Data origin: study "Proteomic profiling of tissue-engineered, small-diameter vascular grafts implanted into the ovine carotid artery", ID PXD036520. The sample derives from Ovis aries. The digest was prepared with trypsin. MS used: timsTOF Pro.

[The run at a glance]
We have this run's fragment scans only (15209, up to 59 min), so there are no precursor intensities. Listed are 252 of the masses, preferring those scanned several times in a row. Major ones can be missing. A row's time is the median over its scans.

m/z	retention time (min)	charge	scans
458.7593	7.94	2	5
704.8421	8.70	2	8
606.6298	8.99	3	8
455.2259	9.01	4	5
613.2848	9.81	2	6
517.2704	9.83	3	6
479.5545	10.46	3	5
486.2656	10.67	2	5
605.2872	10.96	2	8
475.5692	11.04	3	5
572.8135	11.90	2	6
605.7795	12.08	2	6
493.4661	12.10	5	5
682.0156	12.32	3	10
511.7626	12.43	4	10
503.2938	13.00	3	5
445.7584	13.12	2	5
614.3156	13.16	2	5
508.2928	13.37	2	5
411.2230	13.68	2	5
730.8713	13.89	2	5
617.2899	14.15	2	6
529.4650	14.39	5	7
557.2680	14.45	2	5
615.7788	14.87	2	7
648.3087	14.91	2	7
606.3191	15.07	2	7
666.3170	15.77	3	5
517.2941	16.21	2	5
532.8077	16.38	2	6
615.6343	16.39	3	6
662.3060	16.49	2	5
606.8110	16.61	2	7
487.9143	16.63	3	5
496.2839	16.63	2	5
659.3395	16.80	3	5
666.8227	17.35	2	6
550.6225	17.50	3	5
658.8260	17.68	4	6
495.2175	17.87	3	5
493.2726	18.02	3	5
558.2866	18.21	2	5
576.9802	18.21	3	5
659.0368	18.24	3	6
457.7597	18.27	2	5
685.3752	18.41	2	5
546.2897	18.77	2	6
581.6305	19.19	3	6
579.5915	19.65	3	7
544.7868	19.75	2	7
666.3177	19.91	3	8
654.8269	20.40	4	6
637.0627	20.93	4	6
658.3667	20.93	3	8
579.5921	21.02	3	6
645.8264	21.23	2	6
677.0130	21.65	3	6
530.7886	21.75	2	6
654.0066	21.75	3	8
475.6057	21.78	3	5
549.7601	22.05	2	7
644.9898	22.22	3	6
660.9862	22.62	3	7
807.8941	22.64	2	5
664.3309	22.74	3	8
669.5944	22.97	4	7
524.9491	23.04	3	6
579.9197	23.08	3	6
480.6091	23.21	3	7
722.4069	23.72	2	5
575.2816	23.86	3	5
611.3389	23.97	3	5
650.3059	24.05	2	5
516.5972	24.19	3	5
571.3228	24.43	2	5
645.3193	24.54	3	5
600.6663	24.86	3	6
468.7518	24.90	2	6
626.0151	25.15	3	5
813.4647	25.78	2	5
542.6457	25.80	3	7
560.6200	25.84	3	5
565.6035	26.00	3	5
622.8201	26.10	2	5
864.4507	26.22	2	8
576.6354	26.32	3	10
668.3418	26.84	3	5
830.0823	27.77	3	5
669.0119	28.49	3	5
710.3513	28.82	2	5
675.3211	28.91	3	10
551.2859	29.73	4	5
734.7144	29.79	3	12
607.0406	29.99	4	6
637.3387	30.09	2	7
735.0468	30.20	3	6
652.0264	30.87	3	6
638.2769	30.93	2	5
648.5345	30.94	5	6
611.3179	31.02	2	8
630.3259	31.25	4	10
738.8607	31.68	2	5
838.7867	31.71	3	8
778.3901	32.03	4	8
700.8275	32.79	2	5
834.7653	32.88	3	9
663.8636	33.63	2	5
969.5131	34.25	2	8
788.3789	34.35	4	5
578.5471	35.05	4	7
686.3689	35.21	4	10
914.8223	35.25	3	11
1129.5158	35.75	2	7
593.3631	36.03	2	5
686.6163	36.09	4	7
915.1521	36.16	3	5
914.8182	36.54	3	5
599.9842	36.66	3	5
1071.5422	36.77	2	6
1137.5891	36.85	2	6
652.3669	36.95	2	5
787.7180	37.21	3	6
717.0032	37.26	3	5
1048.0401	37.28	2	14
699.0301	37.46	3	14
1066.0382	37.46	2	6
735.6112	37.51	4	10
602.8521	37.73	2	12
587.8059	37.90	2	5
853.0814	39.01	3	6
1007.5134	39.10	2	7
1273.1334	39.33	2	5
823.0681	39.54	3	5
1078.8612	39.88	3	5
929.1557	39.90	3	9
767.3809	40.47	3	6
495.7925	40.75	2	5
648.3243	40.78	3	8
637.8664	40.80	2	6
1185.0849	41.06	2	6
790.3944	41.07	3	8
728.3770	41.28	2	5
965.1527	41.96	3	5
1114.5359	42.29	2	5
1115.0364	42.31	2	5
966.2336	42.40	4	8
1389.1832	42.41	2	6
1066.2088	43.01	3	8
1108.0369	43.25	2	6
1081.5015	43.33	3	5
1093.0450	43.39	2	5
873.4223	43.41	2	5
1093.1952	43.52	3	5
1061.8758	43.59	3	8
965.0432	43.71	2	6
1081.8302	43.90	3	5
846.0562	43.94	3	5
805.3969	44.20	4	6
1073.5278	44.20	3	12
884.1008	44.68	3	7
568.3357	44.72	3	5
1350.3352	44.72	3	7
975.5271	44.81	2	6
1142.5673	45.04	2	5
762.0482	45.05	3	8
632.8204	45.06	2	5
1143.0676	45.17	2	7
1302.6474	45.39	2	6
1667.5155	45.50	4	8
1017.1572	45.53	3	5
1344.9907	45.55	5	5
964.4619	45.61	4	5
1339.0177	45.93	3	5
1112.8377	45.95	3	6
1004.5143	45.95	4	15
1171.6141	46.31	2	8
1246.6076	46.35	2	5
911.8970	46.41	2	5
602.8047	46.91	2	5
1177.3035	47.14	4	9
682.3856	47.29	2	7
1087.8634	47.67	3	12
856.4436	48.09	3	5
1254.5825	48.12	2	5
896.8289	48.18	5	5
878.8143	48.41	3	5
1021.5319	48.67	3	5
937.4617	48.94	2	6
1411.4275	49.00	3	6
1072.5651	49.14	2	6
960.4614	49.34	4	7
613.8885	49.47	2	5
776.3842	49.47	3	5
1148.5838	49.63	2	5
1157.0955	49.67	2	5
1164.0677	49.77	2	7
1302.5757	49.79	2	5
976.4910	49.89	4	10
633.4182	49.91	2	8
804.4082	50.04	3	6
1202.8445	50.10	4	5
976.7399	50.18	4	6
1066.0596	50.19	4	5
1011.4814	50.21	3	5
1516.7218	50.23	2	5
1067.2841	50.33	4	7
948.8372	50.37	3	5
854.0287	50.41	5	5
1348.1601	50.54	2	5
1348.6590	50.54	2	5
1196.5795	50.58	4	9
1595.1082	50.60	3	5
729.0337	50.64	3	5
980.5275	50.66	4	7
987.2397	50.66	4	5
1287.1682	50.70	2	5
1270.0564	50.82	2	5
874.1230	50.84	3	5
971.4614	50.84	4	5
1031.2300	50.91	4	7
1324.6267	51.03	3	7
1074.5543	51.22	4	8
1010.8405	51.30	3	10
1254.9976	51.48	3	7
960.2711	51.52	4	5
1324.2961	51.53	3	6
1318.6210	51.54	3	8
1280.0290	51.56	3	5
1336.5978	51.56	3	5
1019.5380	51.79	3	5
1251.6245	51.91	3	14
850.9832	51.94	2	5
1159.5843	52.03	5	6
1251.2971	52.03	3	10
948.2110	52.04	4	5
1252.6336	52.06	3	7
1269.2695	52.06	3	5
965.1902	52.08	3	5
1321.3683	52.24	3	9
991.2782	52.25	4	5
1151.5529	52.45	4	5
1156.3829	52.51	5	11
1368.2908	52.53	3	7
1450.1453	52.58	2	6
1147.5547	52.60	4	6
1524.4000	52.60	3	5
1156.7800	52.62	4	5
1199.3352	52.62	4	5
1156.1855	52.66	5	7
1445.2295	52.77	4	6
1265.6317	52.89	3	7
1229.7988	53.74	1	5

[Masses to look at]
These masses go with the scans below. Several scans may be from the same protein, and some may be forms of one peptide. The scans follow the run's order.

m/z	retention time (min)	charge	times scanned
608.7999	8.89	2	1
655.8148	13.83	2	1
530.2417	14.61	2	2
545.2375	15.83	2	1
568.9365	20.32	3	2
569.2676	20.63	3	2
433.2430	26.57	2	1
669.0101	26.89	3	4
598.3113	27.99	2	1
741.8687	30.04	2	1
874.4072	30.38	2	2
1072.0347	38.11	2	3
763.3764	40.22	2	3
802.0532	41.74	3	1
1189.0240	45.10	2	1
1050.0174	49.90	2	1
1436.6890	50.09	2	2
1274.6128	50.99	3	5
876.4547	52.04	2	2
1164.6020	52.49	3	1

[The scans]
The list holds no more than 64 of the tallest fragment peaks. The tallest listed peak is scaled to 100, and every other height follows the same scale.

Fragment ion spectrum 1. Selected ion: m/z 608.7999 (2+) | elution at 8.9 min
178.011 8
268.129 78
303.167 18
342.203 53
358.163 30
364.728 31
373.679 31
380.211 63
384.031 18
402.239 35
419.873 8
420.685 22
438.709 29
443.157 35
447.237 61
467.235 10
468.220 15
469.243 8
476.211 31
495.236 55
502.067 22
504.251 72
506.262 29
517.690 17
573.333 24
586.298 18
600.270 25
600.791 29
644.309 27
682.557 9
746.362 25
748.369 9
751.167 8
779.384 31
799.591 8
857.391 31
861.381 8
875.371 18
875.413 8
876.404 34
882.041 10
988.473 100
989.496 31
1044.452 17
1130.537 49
Identified fragments: 447.237 is y4 | 504.251 is y5 | 746.362 is y8 | 373.679 is y8++ | 875.413 is y9 | 988.473 is y10 | 342.203 is b3 | 857.391 is b9
Best hit: VELEGGQGSGQR (prob. 0.99)
Protein: Integrin subunit alpha 7 (ITGA7, A0AC11B7T7)

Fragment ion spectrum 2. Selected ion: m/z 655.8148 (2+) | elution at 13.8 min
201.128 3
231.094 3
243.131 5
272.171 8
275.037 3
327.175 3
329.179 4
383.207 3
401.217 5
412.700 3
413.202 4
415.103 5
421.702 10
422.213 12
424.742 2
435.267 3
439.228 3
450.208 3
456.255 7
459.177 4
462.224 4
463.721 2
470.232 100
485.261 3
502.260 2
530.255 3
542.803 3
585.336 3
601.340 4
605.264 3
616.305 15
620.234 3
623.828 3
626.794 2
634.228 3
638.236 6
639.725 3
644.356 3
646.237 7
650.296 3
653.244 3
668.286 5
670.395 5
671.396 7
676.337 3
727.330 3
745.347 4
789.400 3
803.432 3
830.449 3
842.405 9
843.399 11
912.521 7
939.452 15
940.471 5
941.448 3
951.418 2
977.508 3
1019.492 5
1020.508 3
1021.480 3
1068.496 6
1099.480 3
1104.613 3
Identified fragments: 272.171 is y2 | 401.217 is y3 | 616.305 is y5 | 745.347 is y6 | 842.405 is y7 | 421.702 is y7++ | 939.452 is y8 | 470.232 is y8++ | 1068.496 is y9 | 243.131 is b2 | 383.207 is y3-H2O | 727.330 is y6-H2O | 412.700 is y7-H2O++ | 668.286 is internal PPESQE
Best hit: ELEPPESQEPR (prob. 0.99)
Protein: Integrin subunit alpha 7 (ITGA7, A0AC11B7T7)

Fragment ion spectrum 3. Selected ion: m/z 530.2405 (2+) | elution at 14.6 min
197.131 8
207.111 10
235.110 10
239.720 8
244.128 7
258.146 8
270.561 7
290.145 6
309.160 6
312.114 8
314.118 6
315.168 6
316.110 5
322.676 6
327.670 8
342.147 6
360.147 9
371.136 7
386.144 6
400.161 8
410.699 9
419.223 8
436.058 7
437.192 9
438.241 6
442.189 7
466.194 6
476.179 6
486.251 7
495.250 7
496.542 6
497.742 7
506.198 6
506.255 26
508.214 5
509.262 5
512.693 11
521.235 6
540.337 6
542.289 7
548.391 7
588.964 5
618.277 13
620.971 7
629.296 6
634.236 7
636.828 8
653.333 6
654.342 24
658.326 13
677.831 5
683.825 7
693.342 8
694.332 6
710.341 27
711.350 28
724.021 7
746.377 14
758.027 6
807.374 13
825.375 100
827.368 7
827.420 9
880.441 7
Identified fragments: 419.223 is y4 | 506.255 is y5 | 653.333 is y6 | 710.341 is y7 | 825.375 is y8 | 235.110 is b2 | 258.146 is y2-NH3 | 315.168 is y3-NH3 | 807.374 is y8-H2O | 207.111 is a2 | 521.235 is p-H2O++
Best hit: SFDGFSSGQK (prob. 0.99)
Protein: Heme binding protein 2 (HEBP2, A0AC11B6E2)

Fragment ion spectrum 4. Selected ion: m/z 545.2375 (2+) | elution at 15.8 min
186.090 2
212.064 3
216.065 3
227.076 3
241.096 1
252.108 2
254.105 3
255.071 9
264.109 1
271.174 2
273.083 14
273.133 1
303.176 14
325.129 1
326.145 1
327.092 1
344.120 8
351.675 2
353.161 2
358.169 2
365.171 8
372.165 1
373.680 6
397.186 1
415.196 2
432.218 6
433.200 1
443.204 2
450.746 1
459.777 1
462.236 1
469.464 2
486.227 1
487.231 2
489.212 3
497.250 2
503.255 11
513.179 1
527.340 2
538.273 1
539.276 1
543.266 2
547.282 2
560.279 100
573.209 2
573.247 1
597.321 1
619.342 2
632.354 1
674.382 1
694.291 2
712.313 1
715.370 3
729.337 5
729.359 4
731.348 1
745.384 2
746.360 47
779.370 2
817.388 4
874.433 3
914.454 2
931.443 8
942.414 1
Identified fragments: 303.176 is y2 | 432.218 is y3 | 503.255 is y4 | 560.279 is y5 | 746.360 is y6 | 373.680 is y6++ | 817.388 is y7 | 874.433 is y8 | 931.443 is y9 | 216.065 is b2 | 273.083 is b3 | 344.120 is b4 | 415.196 is y3-NH3 | 486.227 is y4-NH3 | 729.337 is y6-NH3 | 365.171 is y6-NH3++ | 255.071 is b3-H2O | 372.165 is internal GGAW
Best hit: [Carbamyl]-DGGAWGAEQR (prob. 0.85)
Protein: Galectin (JEQ12_015116, A0A836ABE0)

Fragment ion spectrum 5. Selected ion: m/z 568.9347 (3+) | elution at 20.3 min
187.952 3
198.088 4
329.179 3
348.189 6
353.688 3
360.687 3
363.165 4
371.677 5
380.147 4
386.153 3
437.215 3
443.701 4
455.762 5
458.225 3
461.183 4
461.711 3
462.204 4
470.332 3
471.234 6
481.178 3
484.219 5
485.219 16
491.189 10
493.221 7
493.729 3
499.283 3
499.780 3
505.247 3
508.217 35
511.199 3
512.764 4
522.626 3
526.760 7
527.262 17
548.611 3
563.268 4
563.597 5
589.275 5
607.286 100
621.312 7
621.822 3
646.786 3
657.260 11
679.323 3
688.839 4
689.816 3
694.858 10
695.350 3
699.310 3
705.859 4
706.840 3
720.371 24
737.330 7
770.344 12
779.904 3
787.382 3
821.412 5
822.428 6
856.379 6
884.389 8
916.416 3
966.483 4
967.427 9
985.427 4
Identified fragments: 348.189 is y3 | 508.217 is y4 | 607.286 is y5 | 720.371 is y6 | 360.687 is y6++ | 821.412 is y7 | 485.219 is b4 | 657.260 is b6 | 770.344 is b7 | 884.389 is b8 | 985.427 is b9 | 493.221 is b9++ | 491.189 is y4-NH3 | 589.275 is y5-H2O | 967.427 is b9-H2O | 484.219 is b9-H2O++ | 563.268 is p-NH3+++ | 329.179 is internal INT | 461.183 is internal VC[Carbamidomethyl]NS
Best hit: FEAHGDINTIVC[Carbamidomethyl]NSK (prob. 0.90)
Protein: Galectin (JEQ12_015116, A0A836ABE0)

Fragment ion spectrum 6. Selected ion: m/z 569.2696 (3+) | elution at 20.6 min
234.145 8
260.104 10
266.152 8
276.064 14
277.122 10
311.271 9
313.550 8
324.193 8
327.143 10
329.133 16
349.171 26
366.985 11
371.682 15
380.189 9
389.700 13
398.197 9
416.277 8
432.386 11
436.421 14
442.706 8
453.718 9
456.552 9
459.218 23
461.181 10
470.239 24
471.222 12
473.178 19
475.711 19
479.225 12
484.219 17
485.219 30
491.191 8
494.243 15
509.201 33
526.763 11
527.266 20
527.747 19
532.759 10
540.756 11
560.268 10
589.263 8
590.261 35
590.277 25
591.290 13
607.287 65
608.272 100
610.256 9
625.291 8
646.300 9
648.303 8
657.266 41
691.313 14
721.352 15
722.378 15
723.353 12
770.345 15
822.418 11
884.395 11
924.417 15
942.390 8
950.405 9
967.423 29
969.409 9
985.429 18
Compared with scan 5, this peptide measures about 1.00 Da heavier. The peaks in common include that scan's b4, b6, b7, b8 and b9. Shifted by that mass: that scan's y7 to 822.418.
Identified fragments: 234.145 is y2 | 349.171 is y3 | 509.201 is y4 | 608.272 is y5 | 721.352 is y6 | 822.418 is y7 | 277.122 is b2 | 485.219 is b4 | 657.266 is b6 | 329.133 is b6++ | 770.345 is b7 | 884.395 is b8 | 442.706 is b8++ | 985.429 is b9 | 491.191 is y4-H2O | 590.261 is y5-H2O | 967.423 is b9-H2O | 484.219 is b9-H2O++ | 540.756 is b10-H2O++ | 276.064 is internal C[Carbamidomethyl]N[Deamidated]
Best hit: FEAHGDINTIVC[Carbamidomethyl]N[Deamidated]SK (prob. 0.99)
Protein: Galectin (JEQ12_015116, A0A836ABE0)

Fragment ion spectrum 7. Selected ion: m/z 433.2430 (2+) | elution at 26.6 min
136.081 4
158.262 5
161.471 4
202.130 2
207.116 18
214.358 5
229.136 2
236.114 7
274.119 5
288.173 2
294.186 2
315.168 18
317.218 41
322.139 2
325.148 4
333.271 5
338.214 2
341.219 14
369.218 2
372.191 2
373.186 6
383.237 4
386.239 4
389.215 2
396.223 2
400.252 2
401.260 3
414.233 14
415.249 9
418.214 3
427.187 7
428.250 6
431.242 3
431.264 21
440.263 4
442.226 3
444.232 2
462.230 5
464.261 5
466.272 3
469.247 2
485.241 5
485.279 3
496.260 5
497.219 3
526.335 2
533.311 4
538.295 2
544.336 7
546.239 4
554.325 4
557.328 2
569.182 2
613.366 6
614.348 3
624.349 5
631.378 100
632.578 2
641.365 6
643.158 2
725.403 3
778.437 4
Identified fragments: 317.218 is y3 | 431.264 is y4 | 544.336 is y5 | 631.378 is y6 | 778.437 is y7 | 322.139 is b3 | 414.233 is y4-NH3 | 613.366 is y6-H2O | 614.348 is y6-NH3 | 207.116 is a2 | 315.168 is internal SLN | 341.219 is internal LNL | 428.250 is internal SLNL
Best hit: SFSLNLGK (prob. 0.99)
Protein: Galectin (JEQ12_015116, A0A836ABE0)

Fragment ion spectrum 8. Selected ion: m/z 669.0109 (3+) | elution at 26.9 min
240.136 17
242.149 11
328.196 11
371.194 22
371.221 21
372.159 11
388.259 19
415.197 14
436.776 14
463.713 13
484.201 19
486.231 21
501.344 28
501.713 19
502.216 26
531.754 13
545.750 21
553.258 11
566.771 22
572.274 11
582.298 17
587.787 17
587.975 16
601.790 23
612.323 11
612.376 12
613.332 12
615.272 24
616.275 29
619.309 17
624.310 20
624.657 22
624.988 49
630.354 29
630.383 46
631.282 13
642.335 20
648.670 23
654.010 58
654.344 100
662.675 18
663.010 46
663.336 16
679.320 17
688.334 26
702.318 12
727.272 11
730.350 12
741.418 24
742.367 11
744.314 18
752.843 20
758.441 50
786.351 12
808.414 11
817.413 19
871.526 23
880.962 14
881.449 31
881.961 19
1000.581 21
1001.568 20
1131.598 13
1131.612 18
Identified fragments: 817.413 is y13++ | 881.449 is y14++ | 371.194 is b3 | 808.414 is y13-H2O++ | 662.675 is p-H2O+++ | 663.010 is p-NH3+++
Best hit: IEQETQKRC[Carbamidomethyl]LTQNDLK with an M+1 precursor (prob. 0.35)
Protein: Rho associated coiled-coil containing protein kinase 2 (ROCK2, A0AC11BFB0), if the peptide is right

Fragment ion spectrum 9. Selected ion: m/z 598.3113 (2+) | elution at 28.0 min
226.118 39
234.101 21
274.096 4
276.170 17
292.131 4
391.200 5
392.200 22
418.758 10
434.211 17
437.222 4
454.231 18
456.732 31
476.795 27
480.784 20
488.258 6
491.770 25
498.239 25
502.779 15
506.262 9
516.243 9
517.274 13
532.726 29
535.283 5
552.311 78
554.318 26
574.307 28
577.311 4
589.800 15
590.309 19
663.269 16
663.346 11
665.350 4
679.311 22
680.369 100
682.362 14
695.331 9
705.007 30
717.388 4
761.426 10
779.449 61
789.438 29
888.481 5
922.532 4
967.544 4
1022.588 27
Identified fragments: 276.170 is y2 | 552.311 is y4 | 680.369 is y5 | 779.449 is y6 | 516.243 is b4 | 535.283 is y4-NH3 | 663.346 is y5-NH3 | 761.426 is y6-H2O | 502.779 is y8-H2O++ | 498.239 is b4-H2O | 589.800 is p-NH3++ | 506.262 is internal QYLT
Best hit: [Acetyl]-MDKVQYLTR (prob. 0.99)
Protein: Phospholamban (PLN, A0AC11DWA3)

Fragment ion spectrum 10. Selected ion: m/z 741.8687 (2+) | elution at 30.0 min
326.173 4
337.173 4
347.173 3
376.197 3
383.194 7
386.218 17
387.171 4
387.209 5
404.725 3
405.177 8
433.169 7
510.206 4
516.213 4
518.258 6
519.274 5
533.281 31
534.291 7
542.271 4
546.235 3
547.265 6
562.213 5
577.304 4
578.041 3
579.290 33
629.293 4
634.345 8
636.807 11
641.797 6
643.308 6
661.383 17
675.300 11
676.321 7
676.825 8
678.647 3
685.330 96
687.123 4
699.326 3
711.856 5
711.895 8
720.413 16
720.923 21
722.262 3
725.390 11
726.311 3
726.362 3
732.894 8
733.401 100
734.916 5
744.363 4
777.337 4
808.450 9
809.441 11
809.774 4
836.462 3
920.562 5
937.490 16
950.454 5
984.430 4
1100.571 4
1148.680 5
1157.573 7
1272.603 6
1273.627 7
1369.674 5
Identified fragments: 386.218 is y3 | 533.281 is y4 | 661.383 is y5 | 808.450 is y6 | 404.725 is y6++ | 937.490 is y7 | 1100.571 is y8 | 1157.573 is y9 | 579.290 is y9++ | 1272.603 is y10 | 636.807 is y10++ | 1369.674 is y11 | 685.330 is y11++ | 326.173 is b3 | 383.194 is b4 | 675.300 is b6 | 950.454 is b8 | 542.271 is y8-NH3++ | 676.321 is y11-H2O++ | 676.825 is y11-NH3++ | 562.213 is internal PDGYE
Best hit: LPDGYEFKFPNR (prob. 0.99)
Protein: Galectin (JEQ12_015116, A0A836ABE0)

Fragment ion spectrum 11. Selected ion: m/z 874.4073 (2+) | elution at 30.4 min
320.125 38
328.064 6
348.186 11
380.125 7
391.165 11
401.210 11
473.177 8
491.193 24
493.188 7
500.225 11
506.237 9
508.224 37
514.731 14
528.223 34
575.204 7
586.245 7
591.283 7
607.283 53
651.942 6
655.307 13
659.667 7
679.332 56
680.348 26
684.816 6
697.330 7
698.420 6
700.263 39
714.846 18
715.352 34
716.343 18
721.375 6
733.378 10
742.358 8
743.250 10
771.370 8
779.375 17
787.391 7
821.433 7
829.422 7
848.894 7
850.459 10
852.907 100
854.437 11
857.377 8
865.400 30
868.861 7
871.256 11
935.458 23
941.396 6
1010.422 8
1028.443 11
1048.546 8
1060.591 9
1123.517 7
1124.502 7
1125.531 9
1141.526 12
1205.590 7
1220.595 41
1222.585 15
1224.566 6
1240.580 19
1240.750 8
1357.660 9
Relative to scan 5, this peptide measures about 43.02 Da heavier. Shared peaks include scan 5's y3, y4 and y5. Shifted by that mass, divided by the ion's charge: scan 5's b6 to 700.263, b9 to 1028.443, b9++ to 514.731.
Identified fragments: 348.186 is y3 | 508.224 is y4 | 607.283 is y5 | 821.433 is y7 | 935.458 is y8 | 1048.546 is y9 | 1220.595 is y11 | 1357.660 is y12 | 679.332 is y12++ | 714.846 is y13++ | 779.375 is y14++ | 320.125 is b2 | 391.165 is b3 | 528.223 is b4 | 700.263 is b6 | 1028.443 is b9 | 514.731 is b9++ | 1141.526 is b10 | 1240.580 is b11 | 491.193 is y4-NH3 | 1010.422 is b9-H2O | 1123.517 is b10-H2O | 1124.502 is b10-NH3 | 1222.585 is b11-H2O | 500.225 is a4 | 865.400 is p-H2O++
Best hit: [Carbamyl]-FEAHGDINTIVC[Carbamidomethyl]NSK (prob. 0.85)
Protein: Galectin (JEQ12_015116, A0A836ABE0)

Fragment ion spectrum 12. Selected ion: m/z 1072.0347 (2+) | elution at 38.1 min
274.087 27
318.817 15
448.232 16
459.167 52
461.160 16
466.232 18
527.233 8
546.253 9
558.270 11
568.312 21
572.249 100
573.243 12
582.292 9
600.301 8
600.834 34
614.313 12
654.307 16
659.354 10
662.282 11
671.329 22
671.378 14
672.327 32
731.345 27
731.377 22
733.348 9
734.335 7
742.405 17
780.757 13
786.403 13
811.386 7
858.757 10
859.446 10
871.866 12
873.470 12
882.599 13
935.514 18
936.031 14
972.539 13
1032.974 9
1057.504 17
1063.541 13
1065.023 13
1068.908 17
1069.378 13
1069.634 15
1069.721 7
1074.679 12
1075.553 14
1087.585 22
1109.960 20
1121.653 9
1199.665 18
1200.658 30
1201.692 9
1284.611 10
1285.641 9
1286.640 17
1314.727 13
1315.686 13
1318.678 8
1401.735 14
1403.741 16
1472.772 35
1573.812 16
Identified fragments: 448.232 is y3 | 731.345 is y6 | 859.446 is y7 | 972.539 is y8 | 1199.665 is y10 | 573.243 is b5 | 672.327 is b6 | 1057.504 is b10 | 1284.611 is b12 | 654.307 is b6-H2O | 1063.541 is p-NH3++
Best hit: [Carbamyl]-AC[Carbamidomethyl]QGLVASNLNLKPGEC[Carbamidomethyl]LR (prob. 0.35)
Protein: Galectin (JEQ12_015116, A0A836ABE0), if the peptide is right

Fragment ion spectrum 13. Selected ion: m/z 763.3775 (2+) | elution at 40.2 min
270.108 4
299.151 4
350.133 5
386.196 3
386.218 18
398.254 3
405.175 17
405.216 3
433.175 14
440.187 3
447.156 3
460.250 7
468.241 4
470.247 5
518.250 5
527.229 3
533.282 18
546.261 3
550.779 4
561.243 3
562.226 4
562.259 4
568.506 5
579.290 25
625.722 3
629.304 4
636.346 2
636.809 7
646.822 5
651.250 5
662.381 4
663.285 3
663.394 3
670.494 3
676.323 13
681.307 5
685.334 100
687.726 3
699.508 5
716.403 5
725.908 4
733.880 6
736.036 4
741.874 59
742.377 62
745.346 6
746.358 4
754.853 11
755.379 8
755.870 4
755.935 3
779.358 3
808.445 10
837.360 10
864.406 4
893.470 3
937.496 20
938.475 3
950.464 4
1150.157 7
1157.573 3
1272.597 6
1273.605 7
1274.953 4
Relative to scan 10, the neutral mass is about 43.02 Da heavier. The peaks in common include scan 10's y4, y6, y7, y9, y9++, y10, y10++ and y11++.
Identified fragments: 386.218 is y3 | 533.282 is y4 | 808.445 is y6 | 937.496 is y7 | 550.779 is y8++ | 1157.573 is y9 | 579.290 is y9++ | 1272.597 is y10 | 636.809 is y10++ | 685.334 is y11++ | 676.323 is b11++ | 460.250 is y7-H2O++ | 562.259 is b9-NH3++ | 754.853 is p-NH3++ | 270.108 is internal PDG | 350.133 is internal GYE | 405.216 is internal EFK | 433.175 is internal PDGY | 1273.605 is y10 isotope
Best hit: [Carbamyl]-LPDGYEFKFPNR (prob. 0.85)
Protein: Galectin (JEQ12_015116, A0A836ABE0)

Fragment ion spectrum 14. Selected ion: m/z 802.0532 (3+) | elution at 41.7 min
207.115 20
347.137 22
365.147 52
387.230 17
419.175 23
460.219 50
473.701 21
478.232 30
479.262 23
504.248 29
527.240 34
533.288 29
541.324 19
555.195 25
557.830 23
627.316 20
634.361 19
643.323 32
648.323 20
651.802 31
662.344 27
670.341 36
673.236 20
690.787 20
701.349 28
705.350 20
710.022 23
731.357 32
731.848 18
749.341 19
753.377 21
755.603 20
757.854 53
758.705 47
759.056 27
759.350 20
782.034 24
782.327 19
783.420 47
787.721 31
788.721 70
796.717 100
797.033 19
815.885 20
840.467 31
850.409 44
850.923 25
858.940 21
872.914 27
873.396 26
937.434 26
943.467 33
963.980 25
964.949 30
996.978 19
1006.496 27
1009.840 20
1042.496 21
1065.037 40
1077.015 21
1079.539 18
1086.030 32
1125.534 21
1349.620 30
Identified fragments: 533.288 is y4 | 670.341 is y5 | 783.420 is y6 | 943.467 is y7 | 757.854 is y12++ | 850.409 is y14++ | 963.980 is y16++ | 365.147 is b3 | 478.232 is b4 | 705.350 is b6 | 731.357 is b13++ | 749.341 is y12-NH3++ | 347.137 is b3-H2O | 460.219 is b4-H2O
Best hit: [Carbamyl]-SFSLNLGKDDNNLC[Carbamidomethyl]LHFNPR (prob. 0.40)
Protein: Galectin (JEQ12_015116, A0A836ABE0), if the peptide is right

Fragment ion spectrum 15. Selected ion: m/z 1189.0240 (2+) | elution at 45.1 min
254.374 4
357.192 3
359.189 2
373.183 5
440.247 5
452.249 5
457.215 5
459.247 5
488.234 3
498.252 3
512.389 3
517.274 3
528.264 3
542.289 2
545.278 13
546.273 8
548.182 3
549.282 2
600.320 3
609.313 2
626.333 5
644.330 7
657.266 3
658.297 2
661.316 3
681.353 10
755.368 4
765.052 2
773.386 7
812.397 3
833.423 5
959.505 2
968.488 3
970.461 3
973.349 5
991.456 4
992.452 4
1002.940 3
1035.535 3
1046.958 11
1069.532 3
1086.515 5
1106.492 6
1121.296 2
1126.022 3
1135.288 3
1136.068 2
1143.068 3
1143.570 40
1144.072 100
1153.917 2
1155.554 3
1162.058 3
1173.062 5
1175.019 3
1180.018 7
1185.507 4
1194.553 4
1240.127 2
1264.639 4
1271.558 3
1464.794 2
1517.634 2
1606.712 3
Identified fragments: 452.249 is y4 | 681.353 is y6 | 812.397 is y7 | 970.461 is y9 | 1271.558 is y11 | 1517.634 is y13 | 1002.940 is y18++ | 373.183 is b3 | 545.278 is b5 | 644.330 is b6 | 773.386 is b7 | 991.456 is b9 | 1106.492 is b10 | 626.333 is b6-H2O | 755.368 is b7-H2O | 517.274 is a5 | 1180.018 is p-H2O++ | 359.189 is internal VSTA | 548.182 is internal MDWD | 992.452 is b9 isotope
Best hit: WVSTAVESMDWDSAMQTGFTK (prob. 0.99)
Protein: Heme binding protein 2 (HEBP2, A0AC11B6E2)

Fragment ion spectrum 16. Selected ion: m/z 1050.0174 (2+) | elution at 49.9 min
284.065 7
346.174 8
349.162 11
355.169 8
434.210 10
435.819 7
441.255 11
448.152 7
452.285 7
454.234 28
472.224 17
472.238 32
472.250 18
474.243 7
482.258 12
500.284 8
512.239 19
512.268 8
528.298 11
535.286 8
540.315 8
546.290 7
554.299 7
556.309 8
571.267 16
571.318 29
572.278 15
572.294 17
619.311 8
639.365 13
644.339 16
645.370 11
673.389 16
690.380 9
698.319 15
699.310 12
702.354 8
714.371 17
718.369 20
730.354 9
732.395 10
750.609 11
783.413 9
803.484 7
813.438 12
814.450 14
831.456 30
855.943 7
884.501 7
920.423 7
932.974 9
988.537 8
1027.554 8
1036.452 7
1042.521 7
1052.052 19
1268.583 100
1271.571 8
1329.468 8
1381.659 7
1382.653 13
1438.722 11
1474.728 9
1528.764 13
Identified fragments: 512.239 is y4 | 698.319 is y5 | 1268.583 is y11 | 1381.659 is y12 | 472.238 is b5 | 571.318 is b6 | 718.369 is b7 | 831.456 is b8 | 454.234 is b5-H2O | 813.438 is b8-H2O | 690.380 is a7
Best hit: ASVVDVFLPGSSEIWYDSK (prob. 0.90)
Protein: Neutral alpha-glucosidase C (JEQ12_018135, A0A836A0T0)

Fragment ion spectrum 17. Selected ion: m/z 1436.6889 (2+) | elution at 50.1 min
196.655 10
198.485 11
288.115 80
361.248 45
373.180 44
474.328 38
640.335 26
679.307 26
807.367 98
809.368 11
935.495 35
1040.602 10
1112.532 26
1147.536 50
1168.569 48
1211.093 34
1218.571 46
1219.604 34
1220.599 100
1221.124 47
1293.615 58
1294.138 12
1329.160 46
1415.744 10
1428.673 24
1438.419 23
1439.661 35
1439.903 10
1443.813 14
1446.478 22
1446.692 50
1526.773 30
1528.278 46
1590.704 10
Identified fragments: 361.248 is y3 | 474.328 is y4 | 1219.604 is y22++ | 288.115 is b3 | 679.307 is b6 | 807.367 is b7 | 1147.536 is b11 | 1218.571 is b12 | 1446.692 is b14 | 1211.093 is y22-NH3++ | 1428.673 is b14-H2O
Best hit: ESAFPFQPGSVAEVC[Carbamidomethyl]VSFNETDLTIK (prob. 0.90)
Protein: Galectin (JEQ12_015116, A0A836ABE0)

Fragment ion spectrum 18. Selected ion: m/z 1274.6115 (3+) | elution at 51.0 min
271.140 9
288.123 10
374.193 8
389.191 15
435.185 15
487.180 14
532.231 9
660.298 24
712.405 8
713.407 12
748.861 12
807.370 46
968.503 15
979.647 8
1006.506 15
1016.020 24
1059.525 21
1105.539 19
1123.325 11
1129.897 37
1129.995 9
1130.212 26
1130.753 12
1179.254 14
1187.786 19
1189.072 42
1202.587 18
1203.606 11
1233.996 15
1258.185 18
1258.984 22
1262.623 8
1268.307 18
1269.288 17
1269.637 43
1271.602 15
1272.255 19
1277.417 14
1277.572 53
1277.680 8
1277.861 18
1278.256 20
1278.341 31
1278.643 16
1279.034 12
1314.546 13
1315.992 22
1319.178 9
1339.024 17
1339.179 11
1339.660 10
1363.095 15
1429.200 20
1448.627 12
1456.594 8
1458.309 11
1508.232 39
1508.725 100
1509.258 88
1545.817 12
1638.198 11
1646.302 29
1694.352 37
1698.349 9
Compared with scan 17, the neutral mass is about 949.45 Da heavier. The peaks in common include that scan's b3 and b7. Moved by the same mass, divided by the ion's charge: scan 17's y22++ to 1694.352 (y30++ here).
Identified fragments: 712.405 is y12++ | 1508.232 is y27++ | 1694.352 is y30++ | 1202.587 is y32+++ | 288.123 is b3 | 435.185 is b4 | 532.231 is b5 | 807.370 is b7 | 1006.506 is y17-H2O++ | 1508.725 is y27++ isotope
Best hit: ESAFPFQPGSVAEVC[Carbamidomethyl]VSFNETDLTIKLPDGYEFK (prob. 0.60)
Protein: Galectin (JEQ12_015116, A0A836ABE0), if the peptide is right

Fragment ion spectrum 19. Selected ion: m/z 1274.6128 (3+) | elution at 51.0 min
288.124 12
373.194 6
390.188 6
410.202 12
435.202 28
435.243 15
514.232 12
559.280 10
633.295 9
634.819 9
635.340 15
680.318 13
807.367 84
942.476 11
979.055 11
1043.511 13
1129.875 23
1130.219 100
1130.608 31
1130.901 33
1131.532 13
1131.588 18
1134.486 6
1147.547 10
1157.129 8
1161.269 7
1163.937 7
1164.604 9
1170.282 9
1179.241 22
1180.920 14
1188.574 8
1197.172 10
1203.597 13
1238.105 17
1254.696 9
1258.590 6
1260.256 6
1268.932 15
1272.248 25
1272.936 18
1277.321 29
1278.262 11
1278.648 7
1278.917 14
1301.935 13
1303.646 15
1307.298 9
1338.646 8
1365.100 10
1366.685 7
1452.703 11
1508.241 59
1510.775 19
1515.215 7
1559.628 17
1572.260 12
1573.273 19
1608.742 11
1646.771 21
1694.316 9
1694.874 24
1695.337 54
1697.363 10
Relative to scan 17, this peptide measures about 949.45 Da heavier. The peaks in common include that scan's b7 and b11. Moved by the same mass, divided by the ion's charge: scan 17's y22++ to 1694.316 (y30++ here).
Identified fragments: 1188.574 is y20++ | 1238.105 is y21++ | 1508.241 is y27++ | 1572.260 is y28++ | 1694.316 is y30++ | 288.124 is b3 | 807.367 is b7 | 1147.547 is b11 | 514.232 is b5-H2O | 1268.932 is p-NH3+++
Best hit: ESAFPFQPGSVAEVC[Carbamidomethyl]VSFNETDLTIKLPDGYEFK (prob. 0.60)
Protein: Galectin (JEQ12_015116, A0A836ABE0), if the peptide is right

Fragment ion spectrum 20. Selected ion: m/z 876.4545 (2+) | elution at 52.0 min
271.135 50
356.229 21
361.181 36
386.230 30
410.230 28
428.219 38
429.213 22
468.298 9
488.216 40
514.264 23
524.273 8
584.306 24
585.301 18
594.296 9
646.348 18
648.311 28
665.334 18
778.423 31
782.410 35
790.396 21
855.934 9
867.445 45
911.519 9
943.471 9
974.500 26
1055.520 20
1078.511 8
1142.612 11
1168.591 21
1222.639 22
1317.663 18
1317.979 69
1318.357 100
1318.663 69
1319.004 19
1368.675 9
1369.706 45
Identified fragments: 594.296 is y6 | 665.334 is y7 | 778.423 is y8 | 1055.520 is y10 | 1168.591 is y11 | 1368.675 is y13 | 271.135 is b2 | 584.306 is b5 | 974.500 is b8 | 648.311 is y7-NH3 | 356.229 is a3 | 867.445 is p-H2O++ | 428.219 is internal NLEA
Best hit: [Carbamyl]-LNLEAINYLAAGGDFK (prob. 0.35)
Protein: Galectin (JEQ12_015116, A0A836ABE0), if the peptide is right

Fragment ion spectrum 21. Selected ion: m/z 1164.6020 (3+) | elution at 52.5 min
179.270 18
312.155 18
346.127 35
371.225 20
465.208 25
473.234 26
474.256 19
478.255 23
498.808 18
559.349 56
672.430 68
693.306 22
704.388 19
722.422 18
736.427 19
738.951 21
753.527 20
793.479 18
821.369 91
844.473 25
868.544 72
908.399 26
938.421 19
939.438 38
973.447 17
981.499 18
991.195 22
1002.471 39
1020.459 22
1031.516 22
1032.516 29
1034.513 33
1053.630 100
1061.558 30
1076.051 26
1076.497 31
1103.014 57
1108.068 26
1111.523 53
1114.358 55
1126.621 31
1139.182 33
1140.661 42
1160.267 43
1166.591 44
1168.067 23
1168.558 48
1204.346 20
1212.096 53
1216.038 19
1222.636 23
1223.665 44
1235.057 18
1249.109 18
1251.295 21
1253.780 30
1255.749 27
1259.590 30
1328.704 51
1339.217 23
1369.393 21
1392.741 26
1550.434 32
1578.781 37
Identified fragments: 559.349 is y5 | 672.430 is y6 | 868.544 is y8 | 498.808 is y9++ | 1053.630 is y10 | 1140.661 is y11 | 736.427 is y14++ | 693.306 is b6 | 821.369 is b7 | 1031.516 is b9 | 371.225 is y3-H2O | 1111.523 is b10-NH3 | 346.127 is internal DTE | 1032.516 is b9 isotope
Best hit: ISDTEFQPLPM[Oxidation]DADGTTALFALSGQPVIGLELK with an M+1 precursor (prob. 0.75); alternatively ISDTEFQPLP[Oxidation]MDADGTTALFALSGQPVIGLELK with an M+1 precursor (prob. 0.05); alternatively ISDTEFQP[Oxidation]LPMDADGTTALFALSGQPVIGLELK with an M+1 precursor (prob. 0.05)
The site of the modification is ambiguous.
Protein: Integrin subunit alpha 7 (ITGA7, A0AC11B7T7)

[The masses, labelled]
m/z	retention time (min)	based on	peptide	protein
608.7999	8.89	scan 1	VELEGGQGSGQR	ITGA7
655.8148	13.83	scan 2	ELEPPESQEPR	ITGA7
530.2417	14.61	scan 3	SFDGFSSGQK	HEBP2
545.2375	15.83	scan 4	[Carbamyl]-DGGAWGAEQR	Galectin (A0A836ABE0)
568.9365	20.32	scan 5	FEAHGDINTIVC[Carbamidomethyl]NSK	Galectin (A0A836ABE0)
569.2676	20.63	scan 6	FEAHGDINTIVC[Carbamidomethyl]N[Deamidated]SK	Galectin (A0A836ABE0)
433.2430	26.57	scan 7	SFSLNLGK	Galectin (A0A836ABE0)
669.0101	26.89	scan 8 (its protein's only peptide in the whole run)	IEQETQKRC[Carbamidomethyl]LTQNDLK with an M+1 precursor (only a guess)	ROCK2, if the peptide is right (rests on one peptide)
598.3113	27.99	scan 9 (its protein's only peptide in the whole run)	[Acetyl]-MDKVQYLTR	PLN (rests on one peptide)
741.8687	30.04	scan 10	LPDGYEFKFPNR	Galectin (A0A836ABE0)
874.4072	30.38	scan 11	[Carbamyl]-FEAHGDINTIVC[Carbamidomethyl]NSK	Galectin (A0A836ABE0)
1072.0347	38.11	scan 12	[Carbamyl]-AC[Carbamidomethyl]QGLVASNLNLKPGEC[Carbamidomethyl]LR (only a guess)	Galectin (A0A836ABE0), if the peptide is right
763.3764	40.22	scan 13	[Carbamyl]-LPDGYEFKFPNR	Galectin (A0A836ABE0)
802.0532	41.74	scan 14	[Carbamyl]-SFSLNLGKDDNNLC[Carbamidomethyl]LHFNPR (only a guess)	Galectin (A0A836ABE0), if the peptide is right
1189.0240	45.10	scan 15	WVSTAVESMDWDSAMQTGFTK	HEBP2
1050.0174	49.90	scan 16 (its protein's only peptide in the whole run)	ASVVDVFLPGSSEIWYDSK	Neutral alpha-glucosidase C (A0A836A0T0) (rests on one peptide)
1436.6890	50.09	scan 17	ESAFPFQPGSVAEVC[Carbamidomethyl]VSFNETDLTIK	Galectin (A0A836ABE0)
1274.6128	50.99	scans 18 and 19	ESAFPFQPGSVAEVC[Carbamidomethyl]VSFNETDLTIKLPDGYEFK (uncertain)	Galectin (A0A836ABE0), if the peptide is right
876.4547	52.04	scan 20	[Carbamyl]-LNLEAINYLAAGGDFK (only a guess)	Galectin (A0A836ABE0), if the peptide is right
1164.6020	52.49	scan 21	ISDTEFQPLPM[Oxidation]DADGTTALFALSGQPVIGLELK with an M+1 precursor (site uncertain)	ITGA7

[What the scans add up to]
- Scans 1, 2 and 21: 3 peptides of Integrin subunit alpha 7 (ITGA7, A0AC11B7T7). These scans cover residues 662-694, 885-896 and 919-929 of its 1122 residues.
- Scans 3 and 15: 2 peptides of Heme binding protein 2 (HEBP2, A0AC11B6E2). These scans cover residues 48-68 and 141-150 of its 205 residues.
- Scans 4, 5, 6, 7, 10, 11, 13 and 17: 5 peptides of Galectin (JEQ12_015116, A0A836ABE0). These scans cover residues 133-140 and 153-215 of its 238 residues. Scans 12, 14, 18, 19 and 20 may belong here too.